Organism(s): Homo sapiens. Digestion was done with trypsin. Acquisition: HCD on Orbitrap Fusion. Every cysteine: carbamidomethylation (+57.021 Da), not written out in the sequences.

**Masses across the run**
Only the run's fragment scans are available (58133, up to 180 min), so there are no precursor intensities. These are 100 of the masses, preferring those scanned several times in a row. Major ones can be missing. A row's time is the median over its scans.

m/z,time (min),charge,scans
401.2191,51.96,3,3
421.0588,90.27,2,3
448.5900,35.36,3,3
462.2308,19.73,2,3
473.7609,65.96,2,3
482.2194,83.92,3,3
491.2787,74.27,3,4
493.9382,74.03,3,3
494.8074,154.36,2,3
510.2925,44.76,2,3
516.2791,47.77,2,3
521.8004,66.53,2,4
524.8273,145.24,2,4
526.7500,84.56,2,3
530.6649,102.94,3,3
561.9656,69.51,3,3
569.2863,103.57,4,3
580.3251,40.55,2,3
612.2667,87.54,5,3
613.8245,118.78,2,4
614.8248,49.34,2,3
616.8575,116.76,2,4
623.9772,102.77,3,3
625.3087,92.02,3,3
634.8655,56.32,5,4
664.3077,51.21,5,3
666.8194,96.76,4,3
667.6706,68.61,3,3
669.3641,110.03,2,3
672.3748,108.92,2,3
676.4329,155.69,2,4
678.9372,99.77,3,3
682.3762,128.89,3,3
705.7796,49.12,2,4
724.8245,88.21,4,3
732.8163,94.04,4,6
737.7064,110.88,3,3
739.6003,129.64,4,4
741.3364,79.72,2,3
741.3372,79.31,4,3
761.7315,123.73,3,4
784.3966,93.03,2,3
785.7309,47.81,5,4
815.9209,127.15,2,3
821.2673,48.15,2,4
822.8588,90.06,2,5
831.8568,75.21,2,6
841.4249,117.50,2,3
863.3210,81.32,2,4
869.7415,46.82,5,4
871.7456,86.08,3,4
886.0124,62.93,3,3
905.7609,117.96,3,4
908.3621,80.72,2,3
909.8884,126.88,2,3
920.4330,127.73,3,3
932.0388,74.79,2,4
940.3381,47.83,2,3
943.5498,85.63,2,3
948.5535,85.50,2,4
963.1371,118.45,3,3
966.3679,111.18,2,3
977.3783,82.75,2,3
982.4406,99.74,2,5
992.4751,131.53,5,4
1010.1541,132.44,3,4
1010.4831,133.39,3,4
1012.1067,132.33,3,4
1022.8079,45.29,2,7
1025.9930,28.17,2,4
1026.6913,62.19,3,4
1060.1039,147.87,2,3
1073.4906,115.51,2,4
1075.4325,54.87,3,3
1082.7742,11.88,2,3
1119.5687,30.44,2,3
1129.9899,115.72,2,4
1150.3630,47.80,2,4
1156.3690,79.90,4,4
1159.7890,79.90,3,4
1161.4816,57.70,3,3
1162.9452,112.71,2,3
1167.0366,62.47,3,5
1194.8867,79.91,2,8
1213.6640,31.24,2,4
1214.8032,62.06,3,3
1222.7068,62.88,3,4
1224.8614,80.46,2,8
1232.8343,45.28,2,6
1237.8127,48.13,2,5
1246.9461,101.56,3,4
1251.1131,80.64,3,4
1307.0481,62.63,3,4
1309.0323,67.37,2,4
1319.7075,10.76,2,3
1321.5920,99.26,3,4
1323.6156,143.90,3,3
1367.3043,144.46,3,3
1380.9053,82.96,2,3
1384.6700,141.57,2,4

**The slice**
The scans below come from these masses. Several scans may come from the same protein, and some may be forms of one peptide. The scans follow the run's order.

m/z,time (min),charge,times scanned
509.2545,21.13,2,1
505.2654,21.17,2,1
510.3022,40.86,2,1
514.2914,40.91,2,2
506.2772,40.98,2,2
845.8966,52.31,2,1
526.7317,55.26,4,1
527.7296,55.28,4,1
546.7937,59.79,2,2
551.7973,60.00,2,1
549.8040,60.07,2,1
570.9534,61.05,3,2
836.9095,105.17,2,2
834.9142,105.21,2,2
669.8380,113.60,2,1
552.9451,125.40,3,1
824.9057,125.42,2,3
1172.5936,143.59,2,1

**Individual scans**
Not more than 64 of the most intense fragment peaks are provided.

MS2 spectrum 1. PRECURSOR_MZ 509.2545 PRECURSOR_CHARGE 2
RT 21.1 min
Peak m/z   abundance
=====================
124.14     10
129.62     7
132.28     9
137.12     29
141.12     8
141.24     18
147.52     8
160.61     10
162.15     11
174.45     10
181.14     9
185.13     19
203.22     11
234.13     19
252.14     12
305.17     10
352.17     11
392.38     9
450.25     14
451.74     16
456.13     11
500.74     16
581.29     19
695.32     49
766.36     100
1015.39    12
Marked peaks: y(1) at 185.13, y(3) at 450.25, y(4) at 581.29, y(5) at 695.32, y(6) at 766.36, y(7)^2+ at 451.74, b(2) at 252.14, b(2)-H2O at 234.13, b(3)-H2O at 305.17, p-NH3^2+ at 500.74
Candidate: DK[Label:13C(6)15N(2)]ANMQHR[Label:13C(6)15N(4)] (99%)

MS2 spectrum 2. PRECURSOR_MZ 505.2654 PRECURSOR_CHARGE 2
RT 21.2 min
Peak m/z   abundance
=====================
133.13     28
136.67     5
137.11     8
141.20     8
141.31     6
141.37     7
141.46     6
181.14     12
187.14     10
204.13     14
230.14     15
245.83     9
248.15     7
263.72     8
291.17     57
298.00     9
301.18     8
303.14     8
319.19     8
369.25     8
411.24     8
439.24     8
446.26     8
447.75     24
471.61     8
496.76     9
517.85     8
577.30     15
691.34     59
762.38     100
Marked peaks: y(1) at 181.14, y(3) at 446.26, y(4) at 577.30, y(5) at 691.34, y(6) at 762.38, y(7)^2+ at 447.75, b(2) at 248.15, b(3) at 319.19, y(7)-NH3^2+ at 439.24, b(2)-H2O at 230.14, b(3)-H2O at 301.18, p-NH3^2+ at 496.76
Candidate: DK[Label:2H(4)]ANMQHR[Label:13C(6)] (99%)

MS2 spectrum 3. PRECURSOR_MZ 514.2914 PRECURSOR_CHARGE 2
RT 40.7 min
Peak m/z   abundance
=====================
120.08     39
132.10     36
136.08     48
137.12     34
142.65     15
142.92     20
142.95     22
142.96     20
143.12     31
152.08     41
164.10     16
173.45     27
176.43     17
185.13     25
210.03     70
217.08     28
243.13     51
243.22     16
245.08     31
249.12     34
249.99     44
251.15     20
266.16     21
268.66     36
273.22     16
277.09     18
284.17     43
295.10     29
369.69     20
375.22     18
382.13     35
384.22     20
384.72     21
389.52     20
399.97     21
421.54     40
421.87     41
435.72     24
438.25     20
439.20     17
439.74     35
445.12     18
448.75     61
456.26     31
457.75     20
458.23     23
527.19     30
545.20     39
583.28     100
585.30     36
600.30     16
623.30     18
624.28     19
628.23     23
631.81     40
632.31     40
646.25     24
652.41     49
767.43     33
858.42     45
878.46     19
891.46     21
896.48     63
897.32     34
Marked peaks: y(1) at 132.10, y(7) at 891.46, b(2) at 273.22, b(5) at 652.41, b(6) at 767.43, b(6)^2+ at 384.22, b(7) at 896.48, b(7)^2+ at 448.75, y(2)-H2O at 243.13, b(6)-H2O^2+ at 375.22, b(7)-H2O at 878.46, b(7)-H2O^2+ at 439.74
Candidate: K[Label:13C(6)15N(2)]K[Label:13C(6)15N(2)]HLEDEL (98%)

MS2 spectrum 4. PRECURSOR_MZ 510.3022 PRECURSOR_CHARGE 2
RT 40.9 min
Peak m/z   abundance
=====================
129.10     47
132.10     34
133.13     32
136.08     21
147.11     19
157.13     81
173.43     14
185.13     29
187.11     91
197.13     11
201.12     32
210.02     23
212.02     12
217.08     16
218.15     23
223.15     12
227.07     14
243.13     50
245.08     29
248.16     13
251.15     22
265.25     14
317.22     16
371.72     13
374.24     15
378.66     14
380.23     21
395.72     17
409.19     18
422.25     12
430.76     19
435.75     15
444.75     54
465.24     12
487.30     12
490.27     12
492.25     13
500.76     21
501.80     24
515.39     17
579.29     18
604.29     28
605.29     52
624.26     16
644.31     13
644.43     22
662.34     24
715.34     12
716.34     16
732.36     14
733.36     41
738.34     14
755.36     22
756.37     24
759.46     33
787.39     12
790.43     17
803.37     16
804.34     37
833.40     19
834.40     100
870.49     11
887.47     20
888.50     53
Against scan 3, this peptide measures about 7.98 Da lighter. Shared peaks include that scan's y(1). Shifted by that mass, divided by the ion's charge: scan 3's b(2) to 265.25, b(5) to 644.43, b(6) to 759.46, b(6)^2+ to 380.23, b(7) to 888.50.
Marked peaks: y(1) at 132.10, y(6) at 755.36, y(7) at 887.47, b(2) at 265.25, b(4) at 515.39, b(5) at 644.43, b(6) at 759.46, b(6)^2+ at 380.23, b(7) at 888.50, b(7)^2+ at 444.75, y(2)-H2O at 243.13, b(6)-NH3^2+ at 371.72, b(7)-H2O at 870.49, b(7)-H2O^2+ at 435.75
Candidate: K[Label:2H(4)]K[Label:2H(4)]HLEDEL (99%)

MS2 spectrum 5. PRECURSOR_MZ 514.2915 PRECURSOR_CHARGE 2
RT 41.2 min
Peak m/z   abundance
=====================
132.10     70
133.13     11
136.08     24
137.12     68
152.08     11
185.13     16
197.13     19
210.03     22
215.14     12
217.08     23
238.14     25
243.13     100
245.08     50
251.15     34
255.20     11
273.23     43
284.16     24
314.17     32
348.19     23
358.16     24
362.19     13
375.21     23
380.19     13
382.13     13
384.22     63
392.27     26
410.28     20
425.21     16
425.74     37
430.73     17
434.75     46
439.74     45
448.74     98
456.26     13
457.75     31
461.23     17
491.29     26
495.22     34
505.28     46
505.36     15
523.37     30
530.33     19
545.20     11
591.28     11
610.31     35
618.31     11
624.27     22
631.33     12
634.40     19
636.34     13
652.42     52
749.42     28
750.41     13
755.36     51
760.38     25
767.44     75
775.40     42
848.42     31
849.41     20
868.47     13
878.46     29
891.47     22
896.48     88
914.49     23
The same precursor as scan 3. The peaks in common include that scan's b(2), b(5), b(6), b(6)^2+, b(7), b(7)^2+, y(1) and y(7).
Marked peaks: y(1) at 132.10, y(5) at 618.31, y(6) at 755.36, y(7) at 891.47, b(2) at 273.23, b(3) at 410.28, b(4) at 523.37, b(5) at 652.42, b(6) at 767.44, b(6)^2+ at 384.22, b(7) at 896.48, b(7)^2+ at 448.74, y(2)-H2O at 243.13, y(3)-H2O at 358.16, b(3)-H2O at 392.27, b(4)-H2O at 505.36, b(5)-H2O at 634.40, b(6)-H2O at 749.42, b(6)-NH3 at 750.41, b(7)-H2O at 878.46, b(7)-H2O^2+ at 439.74, p-H2O^2+ at 505.28, internal ED-CO at 217.08, internal ED at 245.08, internal HL at 251.15, internal HLE-H2O at 362.19, internal HLE at 380.19, internal HLED at 495.22
Candidate: K[Label:13C(6)15N(2)]K[Label:13C(6)15N(2)]HLEDEL (99%)

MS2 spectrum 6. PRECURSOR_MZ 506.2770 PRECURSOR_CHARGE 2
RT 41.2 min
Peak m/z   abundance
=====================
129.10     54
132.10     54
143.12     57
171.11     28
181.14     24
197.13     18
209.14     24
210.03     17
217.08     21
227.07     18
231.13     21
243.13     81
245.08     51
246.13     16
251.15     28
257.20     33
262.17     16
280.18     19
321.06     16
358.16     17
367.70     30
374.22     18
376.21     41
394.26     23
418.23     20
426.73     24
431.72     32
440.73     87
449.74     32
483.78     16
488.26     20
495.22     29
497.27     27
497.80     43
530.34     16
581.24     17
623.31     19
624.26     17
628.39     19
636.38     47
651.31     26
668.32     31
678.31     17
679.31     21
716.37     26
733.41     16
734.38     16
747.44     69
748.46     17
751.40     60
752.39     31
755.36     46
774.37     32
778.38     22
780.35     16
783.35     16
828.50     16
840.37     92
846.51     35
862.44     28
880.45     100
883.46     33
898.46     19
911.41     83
Against scan 4, this peptide measures about 8.05 Da lighter. The peaks in common include that scan's y(1) and y(6). Shifted by that mass, divided by the ion's charge: scan 4's b(2) to 257.20, b(5) to 636.38, b(6) to 751.40, b(6)^2+ to 376.21, b(7) to 880.45.
Marked peaks: y(1) at 132.10, y(6) at 755.36, y(7) at 883.46, b(2) at 257.20, b(3) at 394.26, b(5) at 636.38, b(6) at 751.40, b(6)^2+ at 376.21, b(7) at 880.45, b(7)^2+ at 440.73, y(2)-H2O at 243.13, y(3)-H2O at 358.16, b(6)-H2O at 733.41, b(6)-NH3 at 734.38, b(6)-NH3^2+ at 367.70, b(7)-H2O at 862.44, b(7)-H2O^2+ at 431.72, p-H2O^2+ at 497.27, internal HLED at 495.22
Candidate: KKHLEDEL (99%)

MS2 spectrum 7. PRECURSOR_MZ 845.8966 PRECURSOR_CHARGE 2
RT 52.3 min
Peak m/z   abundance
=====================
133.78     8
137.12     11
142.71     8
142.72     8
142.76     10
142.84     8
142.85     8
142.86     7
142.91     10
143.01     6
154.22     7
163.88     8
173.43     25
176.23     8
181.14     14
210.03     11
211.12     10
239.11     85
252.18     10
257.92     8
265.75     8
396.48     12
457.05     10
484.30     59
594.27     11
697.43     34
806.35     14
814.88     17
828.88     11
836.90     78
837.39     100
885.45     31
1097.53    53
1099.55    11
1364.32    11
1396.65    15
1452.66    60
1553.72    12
Marked peaks: y(1) at 181.14, y(4) at 484.30, y(8) at 885.45, y(10) at 1097.53, y(14) at 1452.66, y(15) at 1553.72, b(2) at 239.11, b(6) at 594.27, a(2) at 211.12, p-H2O^2+ at 836.90, p-NH3^2+ at 837.39
Candidate: HTGPNSPDTANDGFVR[Label:13C(6)] (90%)

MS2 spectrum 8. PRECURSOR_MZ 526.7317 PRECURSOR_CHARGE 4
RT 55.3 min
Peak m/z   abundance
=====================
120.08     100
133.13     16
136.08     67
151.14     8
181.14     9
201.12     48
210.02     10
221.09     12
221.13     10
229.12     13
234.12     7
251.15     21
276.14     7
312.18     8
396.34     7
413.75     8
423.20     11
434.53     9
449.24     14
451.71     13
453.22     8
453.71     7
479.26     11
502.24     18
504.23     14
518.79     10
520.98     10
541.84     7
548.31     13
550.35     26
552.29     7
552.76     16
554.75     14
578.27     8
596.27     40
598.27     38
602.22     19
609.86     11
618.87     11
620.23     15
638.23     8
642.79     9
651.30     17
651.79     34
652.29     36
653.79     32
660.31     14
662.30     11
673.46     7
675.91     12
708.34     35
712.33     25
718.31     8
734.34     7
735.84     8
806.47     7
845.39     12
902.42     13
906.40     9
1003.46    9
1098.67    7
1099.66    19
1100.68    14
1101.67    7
Marked peaks: y(1) at 181.14, y(2) at 312.18, y(3) at 449.24, y(4) at 548.31, y(5) at 708.34, y(6) at 845.39, y(6)^2+ at 423.20, y(7) at 902.42, y(7)^2+ at 451.71, y(8) at 1003.46, y(8)^2+ at 502.24, y(9)^2+ at 552.76, y(10)^2+ at 596.27, y(11)^2+ at 660.31, b(2) at 221.09, b(7) at 638.23, y(11)-H2O^2+ at 651.30, y(11)-NH3^2+ at 651.79, b(7)-H2O at 620.23, internal FQ at 276.14, Imm-F at 120.08, Imm-Y at 136.08, y(11)-NH3^2+ isotope at 652.29
Candidate: YGDGGSTFQSTTGHCVHMR[Label:13C(6)] (99%)

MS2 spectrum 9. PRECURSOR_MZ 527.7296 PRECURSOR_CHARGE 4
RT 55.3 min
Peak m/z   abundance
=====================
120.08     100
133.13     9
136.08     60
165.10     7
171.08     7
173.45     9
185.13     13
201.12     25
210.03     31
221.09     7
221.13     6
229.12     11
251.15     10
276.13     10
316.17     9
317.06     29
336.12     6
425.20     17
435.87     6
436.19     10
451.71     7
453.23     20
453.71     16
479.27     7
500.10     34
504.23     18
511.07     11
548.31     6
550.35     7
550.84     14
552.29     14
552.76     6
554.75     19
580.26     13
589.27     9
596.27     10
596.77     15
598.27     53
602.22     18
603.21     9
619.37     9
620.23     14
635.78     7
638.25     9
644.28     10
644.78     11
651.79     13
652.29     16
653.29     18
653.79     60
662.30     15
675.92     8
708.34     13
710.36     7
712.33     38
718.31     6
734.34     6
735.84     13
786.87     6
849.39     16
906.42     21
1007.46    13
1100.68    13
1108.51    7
Against scan 8, the neutral mass is about 3.99 Da heavier. Shared peaks include that scan's b(2) and b(7). Shifted by that mass: that scan's y(1) to 185.13, y(2) to 316.17, y(3) to 453.23, y(4) to 552.29, y(5) to 712.33.
Marked peaks: y(1) at 185.13, y(2) at 316.17, y(3) at 453.23, y(4) at 552.29, y(5) at 712.33, y(6) at 849.39, y(6)^2+ at 425.20, y(7)^2+ at 453.71, y(8) at 1007.46, y(8)^2+ at 504.23, y(9) at 1108.51, y(9)^2+ at 554.75, y(10)^2+ at 598.27, y(11)^2+ at 662.30, y(12)^2+ at 735.84, b(2) at 221.09, b(3) at 336.12, b(7) at 638.25, y(10)-H2O^2+ at 589.27, y(11)-H2O^2+ at 653.29, y(11)-NH3^2+ at 653.79, b(7)-H2O at 620.23, internal FQ at 276.13, Imm-F at 120.08, Imm-Y at 136.08
Candidate: YGDGGSTFQSTTGHCVHMR[Label:13C(6)15N(4)] (99%)

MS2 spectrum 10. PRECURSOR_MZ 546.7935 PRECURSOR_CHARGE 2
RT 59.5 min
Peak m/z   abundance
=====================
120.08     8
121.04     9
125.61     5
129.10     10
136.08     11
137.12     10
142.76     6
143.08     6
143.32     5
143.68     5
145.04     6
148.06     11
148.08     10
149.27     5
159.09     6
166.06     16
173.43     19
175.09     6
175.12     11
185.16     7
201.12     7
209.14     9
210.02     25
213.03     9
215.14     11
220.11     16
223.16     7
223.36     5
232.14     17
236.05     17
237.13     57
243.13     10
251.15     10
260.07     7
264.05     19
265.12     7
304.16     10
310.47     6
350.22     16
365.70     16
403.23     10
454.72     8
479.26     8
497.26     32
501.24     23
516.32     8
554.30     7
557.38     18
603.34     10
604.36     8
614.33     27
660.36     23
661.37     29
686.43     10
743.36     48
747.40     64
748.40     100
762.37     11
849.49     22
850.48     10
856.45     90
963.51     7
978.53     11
Marked peaks: y(1) at 175.12, y(2) at 232.14, y(5) at 501.24, y(6) at 614.33, y(7) at 743.36, y(8) at 856.45, y(9)^2+ at 497.26, b(2) at 237.13, b(3) at 350.22, b(4) at 479.26, a(2) at 209.14
Candidate: VHIEIGPDGR (99%)

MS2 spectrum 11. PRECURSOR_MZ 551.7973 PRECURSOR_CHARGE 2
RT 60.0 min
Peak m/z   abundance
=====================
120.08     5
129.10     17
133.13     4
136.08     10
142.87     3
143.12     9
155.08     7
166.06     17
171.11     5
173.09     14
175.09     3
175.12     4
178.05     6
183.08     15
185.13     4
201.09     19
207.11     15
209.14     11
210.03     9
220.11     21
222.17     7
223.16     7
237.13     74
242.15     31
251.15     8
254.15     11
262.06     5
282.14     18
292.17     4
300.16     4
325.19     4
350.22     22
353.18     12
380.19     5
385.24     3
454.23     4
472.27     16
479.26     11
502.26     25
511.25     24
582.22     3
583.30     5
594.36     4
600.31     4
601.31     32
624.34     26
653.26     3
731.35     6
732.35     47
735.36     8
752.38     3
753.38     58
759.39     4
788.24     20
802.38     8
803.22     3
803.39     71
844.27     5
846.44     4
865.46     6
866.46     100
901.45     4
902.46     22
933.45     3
Relative to scan 10, the neutral mass is about 10.01 Da heavier. The peaks in common include that scan's b(2), b(3) and b(4). Shifted by that mass: that scan's y(1) to 185.13, y(2) to 242.15, y(5) to 511.25, y(6) to 624.34, y(7) to 753.38.
Marked peaks: y(1) at 185.13, y(2) at 242.15, y(4) at 454.23, y(5) at 511.25, y(6) at 624.34, y(7) at 753.38, y(8) at 866.46, y(9)^2+ at 502.26, b(2) at 237.13, b(3) at 350.22, b(4) at 479.26, b(6)^2+ at 325.19, y(7)-H2O at 735.36, a(2) at 209.14, internal IG-CO at 143.12, internal GP at 155.08, internal IG at 171.11, internal HI-CO at 223.16, internal HI at 251.15, internal EIG-H2O at 282.14, internal EIG at 300.16, internal HIE at 380.19
Candidate: VHIEIGPDGR[Label:13C(6)15N(4)] (99%)

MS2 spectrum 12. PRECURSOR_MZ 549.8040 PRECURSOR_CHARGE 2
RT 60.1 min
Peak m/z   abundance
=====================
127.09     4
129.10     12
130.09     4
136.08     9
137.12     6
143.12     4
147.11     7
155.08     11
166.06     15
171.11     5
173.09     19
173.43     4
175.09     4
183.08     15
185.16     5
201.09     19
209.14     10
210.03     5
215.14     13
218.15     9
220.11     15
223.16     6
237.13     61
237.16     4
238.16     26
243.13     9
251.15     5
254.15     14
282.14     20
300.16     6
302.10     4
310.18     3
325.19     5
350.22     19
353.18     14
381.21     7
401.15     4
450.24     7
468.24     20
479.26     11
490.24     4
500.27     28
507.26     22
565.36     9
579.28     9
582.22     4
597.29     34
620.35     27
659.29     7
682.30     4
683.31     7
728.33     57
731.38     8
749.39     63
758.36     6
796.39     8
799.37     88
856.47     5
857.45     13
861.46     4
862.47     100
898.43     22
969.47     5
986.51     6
Against scan 10, the neutral mass is about 6.02 Da heavier. Recurring here: scan 10's b(2), b(3) and b(4). Moved by the same mass: that scan's y(2) to 238.16, y(5) to 507.26, y(6) to 620.35, y(7) to 749.39, y(8) to 862.47.
Marked peaks: y(2) at 238.16, y(3) at 353.18, y(4) at 450.24, y(5) at 507.26, y(6) at 620.35, y(7) at 749.39, y(8) at 862.47, y(9)^2+ at 500.27, b(2) at 237.13, b(3) at 350.22, b(4) at 479.26, b(6)^2+ at 325.19, y(5)-NH3 at 490.24, y(7)-H2O at 731.38, a(2) at 209.14, internal GP-CO at 127.09, internal IG-CO at 143.12, internal GP at 155.08, internal IG at 171.11, internal IE-CO at 215.14, internal HI-CO at 223.16, internal IE at 243.13, internal HI at 251.15, internal EIG-H2O at 282.14, internal EIG at 300.16
Candidate: VHIEIGPDGR[Label:13C(6)] (99%)

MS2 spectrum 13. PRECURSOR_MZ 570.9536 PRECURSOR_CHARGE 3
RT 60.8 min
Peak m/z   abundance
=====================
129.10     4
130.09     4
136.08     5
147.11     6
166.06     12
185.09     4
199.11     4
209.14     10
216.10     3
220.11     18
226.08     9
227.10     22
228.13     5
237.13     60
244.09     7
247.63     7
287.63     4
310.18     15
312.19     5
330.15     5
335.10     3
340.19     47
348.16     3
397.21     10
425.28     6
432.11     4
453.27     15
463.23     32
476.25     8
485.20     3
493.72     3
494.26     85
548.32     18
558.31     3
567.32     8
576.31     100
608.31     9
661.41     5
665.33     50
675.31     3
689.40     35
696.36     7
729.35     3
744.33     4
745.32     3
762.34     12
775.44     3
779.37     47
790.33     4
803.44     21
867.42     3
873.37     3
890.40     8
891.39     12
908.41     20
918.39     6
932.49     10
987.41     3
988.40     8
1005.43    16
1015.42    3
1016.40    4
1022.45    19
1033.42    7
Marked peaks: y(1) at 147.11, y(2) at 310.18, y(3) at 397.21, y(3)^2+ at 199.11, y(4) at 494.26, y(4)^2+ at 247.63, y(5) at 608.31, y(6) at 665.33, y(7) at 779.37, y(8) at 908.41, y(9) at 1022.45, b(2) at 237.13, b(4) at 463.23, b(5) at 576.31, b(6) at 689.40, b(7) at 803.44, b(8) at 932.49, y(1)-H2O at 129.10, y(1)-NH3 at 130.09, y(4)-H2O at 476.25, y(7)-NH3 at 762.34, y(8)-H2O at 890.40, y(8)-NH3 at 891.39, y(9)-NH3 at 1005.43, y(13)-NH3^2+ at 729.35, b(5)-H2O at 558.31, a(2) at 209.14, a(5) at 548.32, a(6) at 661.41, a(7) at 775.44, internal PS at 185.09, internal NE-CO at 216.10, internal NE-H2O at 226.08, internal PE at 227.10, internal IN at 228.13, internal NE at 244.09, internal PSY-H2O at 330.15, internal PEI at 340.19, internal PSY at 348.16, internal PEII at 453.27, internal PEIIN at 567.32, internal PEIINE at 696.36, Imm-Y at 136.08
Candidate: VHPEIINENGNPSYK (99%)

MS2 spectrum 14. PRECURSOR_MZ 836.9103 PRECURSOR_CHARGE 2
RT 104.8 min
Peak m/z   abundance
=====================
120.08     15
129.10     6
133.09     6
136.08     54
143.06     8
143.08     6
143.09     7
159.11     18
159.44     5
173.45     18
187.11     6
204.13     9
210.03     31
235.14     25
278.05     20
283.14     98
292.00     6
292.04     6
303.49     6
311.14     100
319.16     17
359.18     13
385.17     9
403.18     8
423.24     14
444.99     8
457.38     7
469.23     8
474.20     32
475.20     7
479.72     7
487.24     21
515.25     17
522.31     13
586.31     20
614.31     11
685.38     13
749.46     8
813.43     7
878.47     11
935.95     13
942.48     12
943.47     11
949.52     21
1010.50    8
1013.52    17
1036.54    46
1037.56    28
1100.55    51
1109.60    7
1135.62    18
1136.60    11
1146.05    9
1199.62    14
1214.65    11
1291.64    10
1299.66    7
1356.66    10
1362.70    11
Marked peaks: y(3) at 359.18, y(4) at 487.24, y(5) at 586.31, y(6) at 685.38, y(7) at 813.43, y(8) at 942.48, y(9) at 1013.52, y(10) at 1100.55, y(11) at 1199.62, y(12) at 1362.70, b(2) at 311.14, b(3) at 474.20, y(4)-CH4SO at 423.24, y(4)-H2O at 469.23, y(5)-CH4SO at 522.31, y(9)-CH4SO at 949.52, y(11)-CH4SO at 1135.62, a(2) at 283.14, internal VS-CO at 159.11, internal VS at 187.11, Imm-F at 120.08, Imm-Y at 136.08
Candidate: YFYVSAEQVVQGM[Oxidation]K[Label:13C(6)15N(2)] (99%)

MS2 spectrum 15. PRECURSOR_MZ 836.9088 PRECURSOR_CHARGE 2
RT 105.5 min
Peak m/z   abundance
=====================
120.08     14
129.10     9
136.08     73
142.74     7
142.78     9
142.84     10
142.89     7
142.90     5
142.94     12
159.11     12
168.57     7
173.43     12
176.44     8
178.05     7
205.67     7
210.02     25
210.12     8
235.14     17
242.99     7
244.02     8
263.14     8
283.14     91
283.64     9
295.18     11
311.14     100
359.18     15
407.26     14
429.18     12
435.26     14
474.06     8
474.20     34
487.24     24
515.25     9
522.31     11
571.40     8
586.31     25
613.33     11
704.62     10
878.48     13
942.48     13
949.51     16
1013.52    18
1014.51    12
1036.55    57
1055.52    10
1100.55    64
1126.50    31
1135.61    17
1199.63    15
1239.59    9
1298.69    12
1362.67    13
Same precursor as scan 14. Shared peaks include that scan's y(3), y(4), y(5), y(8), y(9), y(10), y(11) and y(12).
Marked peaks: y(3) at 359.18, y(4) at 487.24, y(5) at 586.31, y(8) at 942.48, y(9) at 1013.52, y(10) at 1100.55, y(11) at 1199.63, y(12) at 1362.67, b(2) at 311.14, b(3) at 474.20, y(3)-CH4SO at 295.18, y(5)-CH4SO at 522.31, y(8)-CH4SO at 878.48, y(10)-CH4SO at 1036.55, y(12)-CH4SO at 1298.69, a(2) at 283.14, internal YV-CO at 235.14, internal YV at 263.14, Imm-F at 120.08, Imm-Y at 136.08
Candidate: YFYVSAEQVVQGM[Oxidation]K[Label:13C(6)15N(2)] (99%)

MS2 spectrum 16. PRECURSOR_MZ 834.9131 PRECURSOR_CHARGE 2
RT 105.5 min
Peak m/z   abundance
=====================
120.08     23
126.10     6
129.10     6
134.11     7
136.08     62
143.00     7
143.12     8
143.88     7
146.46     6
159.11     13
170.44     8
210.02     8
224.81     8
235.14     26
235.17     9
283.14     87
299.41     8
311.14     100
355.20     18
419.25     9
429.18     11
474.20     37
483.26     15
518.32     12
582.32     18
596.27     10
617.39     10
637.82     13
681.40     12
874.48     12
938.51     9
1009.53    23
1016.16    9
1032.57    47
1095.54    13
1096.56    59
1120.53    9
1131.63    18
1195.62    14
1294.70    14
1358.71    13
Compared with scan 15, the neutral mass is about 3.99 Da lighter. Shared peaks include scan 15's b(2) and b(3). Shifted by that mass: scan 15's y(3) to 355.20, y(4) to 483.26, y(5) to 582.32, y(8) to 938.51, y(9) to 1009.53.
Marked peaks: y(3) at 355.20, y(4) at 483.26, y(5) at 582.32, y(6) at 681.40, y(8) at 938.51, y(9) at 1009.53, y(10) at 1096.56, y(11) at 1195.62, y(12) at 1358.71, b(2) at 311.14, b(3) at 474.20, y(1)-NH3 at 134.11, y(4)-CH4SO at 419.25, y(5)-CH4SO at 518.32, y(6)-CH4SO at 617.39, y(10)-CH4SO at 1032.57, y(12)-CH4SO at 1294.70, a(2) at 283.14, Imm-F at 120.08, Imm-Y at 136.08
Candidate: YFYVSAEQVVQGM[Oxidation]K[Label:2H(4)] (99%)

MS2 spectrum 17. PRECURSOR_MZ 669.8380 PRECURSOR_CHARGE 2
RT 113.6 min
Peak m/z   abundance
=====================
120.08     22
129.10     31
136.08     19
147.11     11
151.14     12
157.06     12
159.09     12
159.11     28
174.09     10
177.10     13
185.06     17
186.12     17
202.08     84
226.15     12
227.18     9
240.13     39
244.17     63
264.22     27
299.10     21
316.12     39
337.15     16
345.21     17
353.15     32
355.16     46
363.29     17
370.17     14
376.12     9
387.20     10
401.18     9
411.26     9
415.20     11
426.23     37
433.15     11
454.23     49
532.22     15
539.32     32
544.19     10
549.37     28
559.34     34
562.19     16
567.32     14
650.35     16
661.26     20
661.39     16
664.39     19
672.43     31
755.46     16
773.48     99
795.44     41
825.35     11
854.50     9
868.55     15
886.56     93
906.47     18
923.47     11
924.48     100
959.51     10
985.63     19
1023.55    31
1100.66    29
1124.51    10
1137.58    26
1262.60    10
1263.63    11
Marked peaks: y(1) at 151.14, y(2) at 264.22, y(3) at 363.29, y(4) at 549.37, y(5) at 664.39, y(6) at 795.44, y(7) at 924.48, y(8) at 1023.55, y(9) at 1137.58, b(2) at 202.08, b(3) at 316.12, b(4) at 415.20, y(7)-H2O at 906.47, y(7)-NH3^2+ at 454.23, b(2)-NH3 at 185.06, b(3)-NH3 at 299.10, a(2) at 174.09, a(4) at 387.20, internal EMD at 376.12, internal DWV at 401.18, internal MDW at 433.15, internal MDWV at 532.22, internal EMDW at 562.19, Imm-W at 159.09
Candidate: SNNVEMDWVLK[Label:2H(4)] (99%)

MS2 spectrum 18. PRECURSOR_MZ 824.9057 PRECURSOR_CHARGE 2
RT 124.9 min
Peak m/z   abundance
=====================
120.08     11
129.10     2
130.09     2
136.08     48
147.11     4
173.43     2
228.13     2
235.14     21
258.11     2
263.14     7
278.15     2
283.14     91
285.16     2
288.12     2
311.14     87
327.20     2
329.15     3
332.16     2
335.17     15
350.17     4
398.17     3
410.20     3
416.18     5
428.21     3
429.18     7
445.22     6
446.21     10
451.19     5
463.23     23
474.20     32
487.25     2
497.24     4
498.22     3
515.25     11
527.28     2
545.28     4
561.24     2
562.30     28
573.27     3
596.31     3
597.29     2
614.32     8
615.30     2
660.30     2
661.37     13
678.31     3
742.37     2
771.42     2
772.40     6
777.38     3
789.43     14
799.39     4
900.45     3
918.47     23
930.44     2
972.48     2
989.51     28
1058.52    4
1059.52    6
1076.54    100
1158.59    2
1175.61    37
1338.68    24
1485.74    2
Relative to scan 16, the neutral mass is about 20.01 Da lighter. Recurring here: scan 16's b(2) and b(3). Moved by the same mass: scan 16's y(3) to 335.17, y(4) to 463.23, y(5) to 562.30, y(6) to 661.37, y(8) to 918.47.
Marked peaks: y(1) at 147.11, y(2) at 278.15, y(3) at 335.17, y(4) at 463.23, y(5) at 562.30, y(6) at 661.37, y(7) at 789.43, y(8) at 918.47, y(9) at 989.51, y(10) at 1076.54, y(11) at 1175.61, y(12) at 1338.68, y(13) at 1485.74, b(2) at 311.14, b(3) at 474.20, b(4) at 573.27, b(5) at 660.30, y(1)-H2O at 129.10, y(1)-NH3 at 130.09, y(4)-H2O at 445.22, y(5)-NH3 at 545.28, y(7)-NH3 at 772.40, y(8)-H2O at 900.45, y(9)-NH3 at 972.48, y(10)-H2O at 1058.52, y(10)-NH3 at 1059.52, y(11)-NH3 at 1158.59, a(2) at 283.14, a(3) at 446.21, internal QV at 228.13, internal YV-CO at 235.14, internal EQ at 258.11, internal YV at 263.14, internal VQG at 285.16, internal SAE at 288.12, internal QVV at 327.20, internal AEQ at 329.15, internal YVS-H2O at 332.16, internal YVS at 350.17, internal SAEQ at 416.18, internal AEQV at 428.21, internal FYVS at 497.24, Imm-F at 120.08, Imm-Y at 136.08
Candidate: YFYVSAEQVVQGMK (99%)

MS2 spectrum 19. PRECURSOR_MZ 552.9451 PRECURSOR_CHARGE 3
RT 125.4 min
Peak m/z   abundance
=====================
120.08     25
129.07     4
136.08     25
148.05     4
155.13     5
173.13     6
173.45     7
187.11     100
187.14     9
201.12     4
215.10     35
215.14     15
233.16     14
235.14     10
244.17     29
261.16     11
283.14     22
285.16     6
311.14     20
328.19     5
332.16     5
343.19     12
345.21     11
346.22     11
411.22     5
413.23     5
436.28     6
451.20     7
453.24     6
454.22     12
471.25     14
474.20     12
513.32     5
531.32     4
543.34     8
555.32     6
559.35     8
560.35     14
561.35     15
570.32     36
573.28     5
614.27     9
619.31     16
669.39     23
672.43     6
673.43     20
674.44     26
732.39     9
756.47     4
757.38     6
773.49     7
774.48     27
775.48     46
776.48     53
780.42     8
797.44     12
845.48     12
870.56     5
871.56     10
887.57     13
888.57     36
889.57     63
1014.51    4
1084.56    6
Relative to scan 18, this peptide measures about 8.02 Da heavier. Recurring here: scan 18's b(2), b(3) and b(4). Shifted by that mass: that scan's y(1) to 155.13, y(3) to 343.19, y(4) to 471.25, y(5) to 570.32, y(6) to 669.39.
Marked peaks: y(1) at 155.13, y(3) at 343.19, y(4) at 471.25, y(5) at 570.32, y(6) at 669.39, y(7) at 797.44, y(10) at 1084.56, b(2) at 311.14, b(3) at 474.20, b(4) at 573.28, y(4)-H2O at 453.24, y(4)-NH3 at 454.22, y(7)-NH3 at 780.42, a(2) at 283.14, internal VQG at 285.16, Imm-F at 120.08, Imm-Y at 136.08
Candidate: YFYVSAEQVVQGMK[Label:13C(6)15N(2)] (99%)

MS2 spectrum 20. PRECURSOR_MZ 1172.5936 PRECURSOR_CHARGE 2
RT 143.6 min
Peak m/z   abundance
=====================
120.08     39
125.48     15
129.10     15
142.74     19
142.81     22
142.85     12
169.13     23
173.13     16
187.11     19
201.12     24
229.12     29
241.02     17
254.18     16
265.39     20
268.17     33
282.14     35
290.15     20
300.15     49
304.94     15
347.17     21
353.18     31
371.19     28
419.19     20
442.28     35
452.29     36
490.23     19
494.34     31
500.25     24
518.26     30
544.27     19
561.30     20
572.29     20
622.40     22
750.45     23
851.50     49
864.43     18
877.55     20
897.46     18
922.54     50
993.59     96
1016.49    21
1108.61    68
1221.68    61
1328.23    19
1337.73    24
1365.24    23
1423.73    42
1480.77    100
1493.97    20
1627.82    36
Marked peaks: y(2) at 268.17, y(4) at 494.34, y(5) at 622.40, y(6) at 750.45, y(7) at 851.50, y(8) at 922.54, y(9) at 993.59, y(10) at 1108.61, y(11) at 1221.68, y(13) at 1423.73, y(14) at 1480.77, y(15) at 1627.82, b(2) at 229.12, b(3) at 300.15, b(4) at 371.19, b(5) at 518.26, b(8) at 864.43, b(3)-H2O at 282.14, b(4)-H2O at 353.18, b(5)-H2O at 500.25, a(2) at 201.12, internal AAF at 290.15, internal FAQ at 347.17, Imm-F at 120.08
Candidate: EVAAFAQFGSDLDAATQQLLSR[Label:13C(6)] (99%)

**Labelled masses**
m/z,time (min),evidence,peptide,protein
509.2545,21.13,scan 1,DK[Label:13C(6)15N(2)]ANMQHR[Label:13C(6)15N(4)],HNRNPH1 (or a close relative)
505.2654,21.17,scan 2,DK[Label:2H(4)]ANMQHR[Label:13C(6)],HNRNPH1 (or a close relative)
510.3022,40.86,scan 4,K[Label:2H(4)]K[Label:2H(4)]HLEDEL,TXNDC12
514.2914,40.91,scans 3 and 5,K[Label:13C(6)15N(2)]K[Label:13C(6)15N(2)]HLEDEL,TXNDC12
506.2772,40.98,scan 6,KKHLEDEL,TXNDC12
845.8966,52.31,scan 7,HTGPNSPDTANDGFVR[Label:13C(6)],HNRNPH1 (or a close relative)
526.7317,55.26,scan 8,YGDGGSTFQSTTGHCVHMR[Label:13C(6)],HNRNPH1
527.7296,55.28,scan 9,YGDGGSTFQSTTGHCVHMR[Label:13C(6)15N(4)],HNRNPH1
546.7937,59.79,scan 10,VHIEIGPDGR,HNRNPH1 (or a close relative)
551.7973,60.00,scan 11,VHIEIGPDGR[Label:13C(6)15N(4)],HNRNPH1 (or a close relative)
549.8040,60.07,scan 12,VHIEIGPDGR[Label:13C(6)],HNRNPH1 (or a close relative)
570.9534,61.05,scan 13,VHPEIINENGNPSYK,TXNDC12
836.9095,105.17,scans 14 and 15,YFYVSAEQVVQGM[Oxidation]K[Label:13C(6)15N(2)],TXNDC12
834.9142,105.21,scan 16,YFYVSAEQVVQGM[Oxidation]K[Label:2H(4)],TXNDC12
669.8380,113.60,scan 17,SNNVEMDWVLK[Label:2H(4)],HNRNPH1
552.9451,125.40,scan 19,YFYVSAEQVVQGMK[Label:13C(6)15N(2)],TXNDC12
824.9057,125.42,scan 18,YFYVSAEQVVQGMK,TXNDC12
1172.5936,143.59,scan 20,EVAAFAQFGSDLDAATQQLLSR[Label:13C(6)],ATP5F1A

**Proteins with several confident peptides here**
- Scans 1, 2, 7, 8, 9, 10, 11, 12 and 17: 5 peptides of Heterogeneous nuclear ribonucleoprotein H (HNRNPH1, P31943). These scans cover residues 88-114, 276-294, 317-326 and 348-355 of its 449 residues. 3 of the peptides could also come from a close relative.
- Scans 3, 4, 5, 6, 13, 14, 15, 16, 18 and 19: 3 peptides of Thioredoxin domain-containing protein 12 (TXNDC12, O95881). These scans cover residues 124-152 and 165-172 of its 172 residues.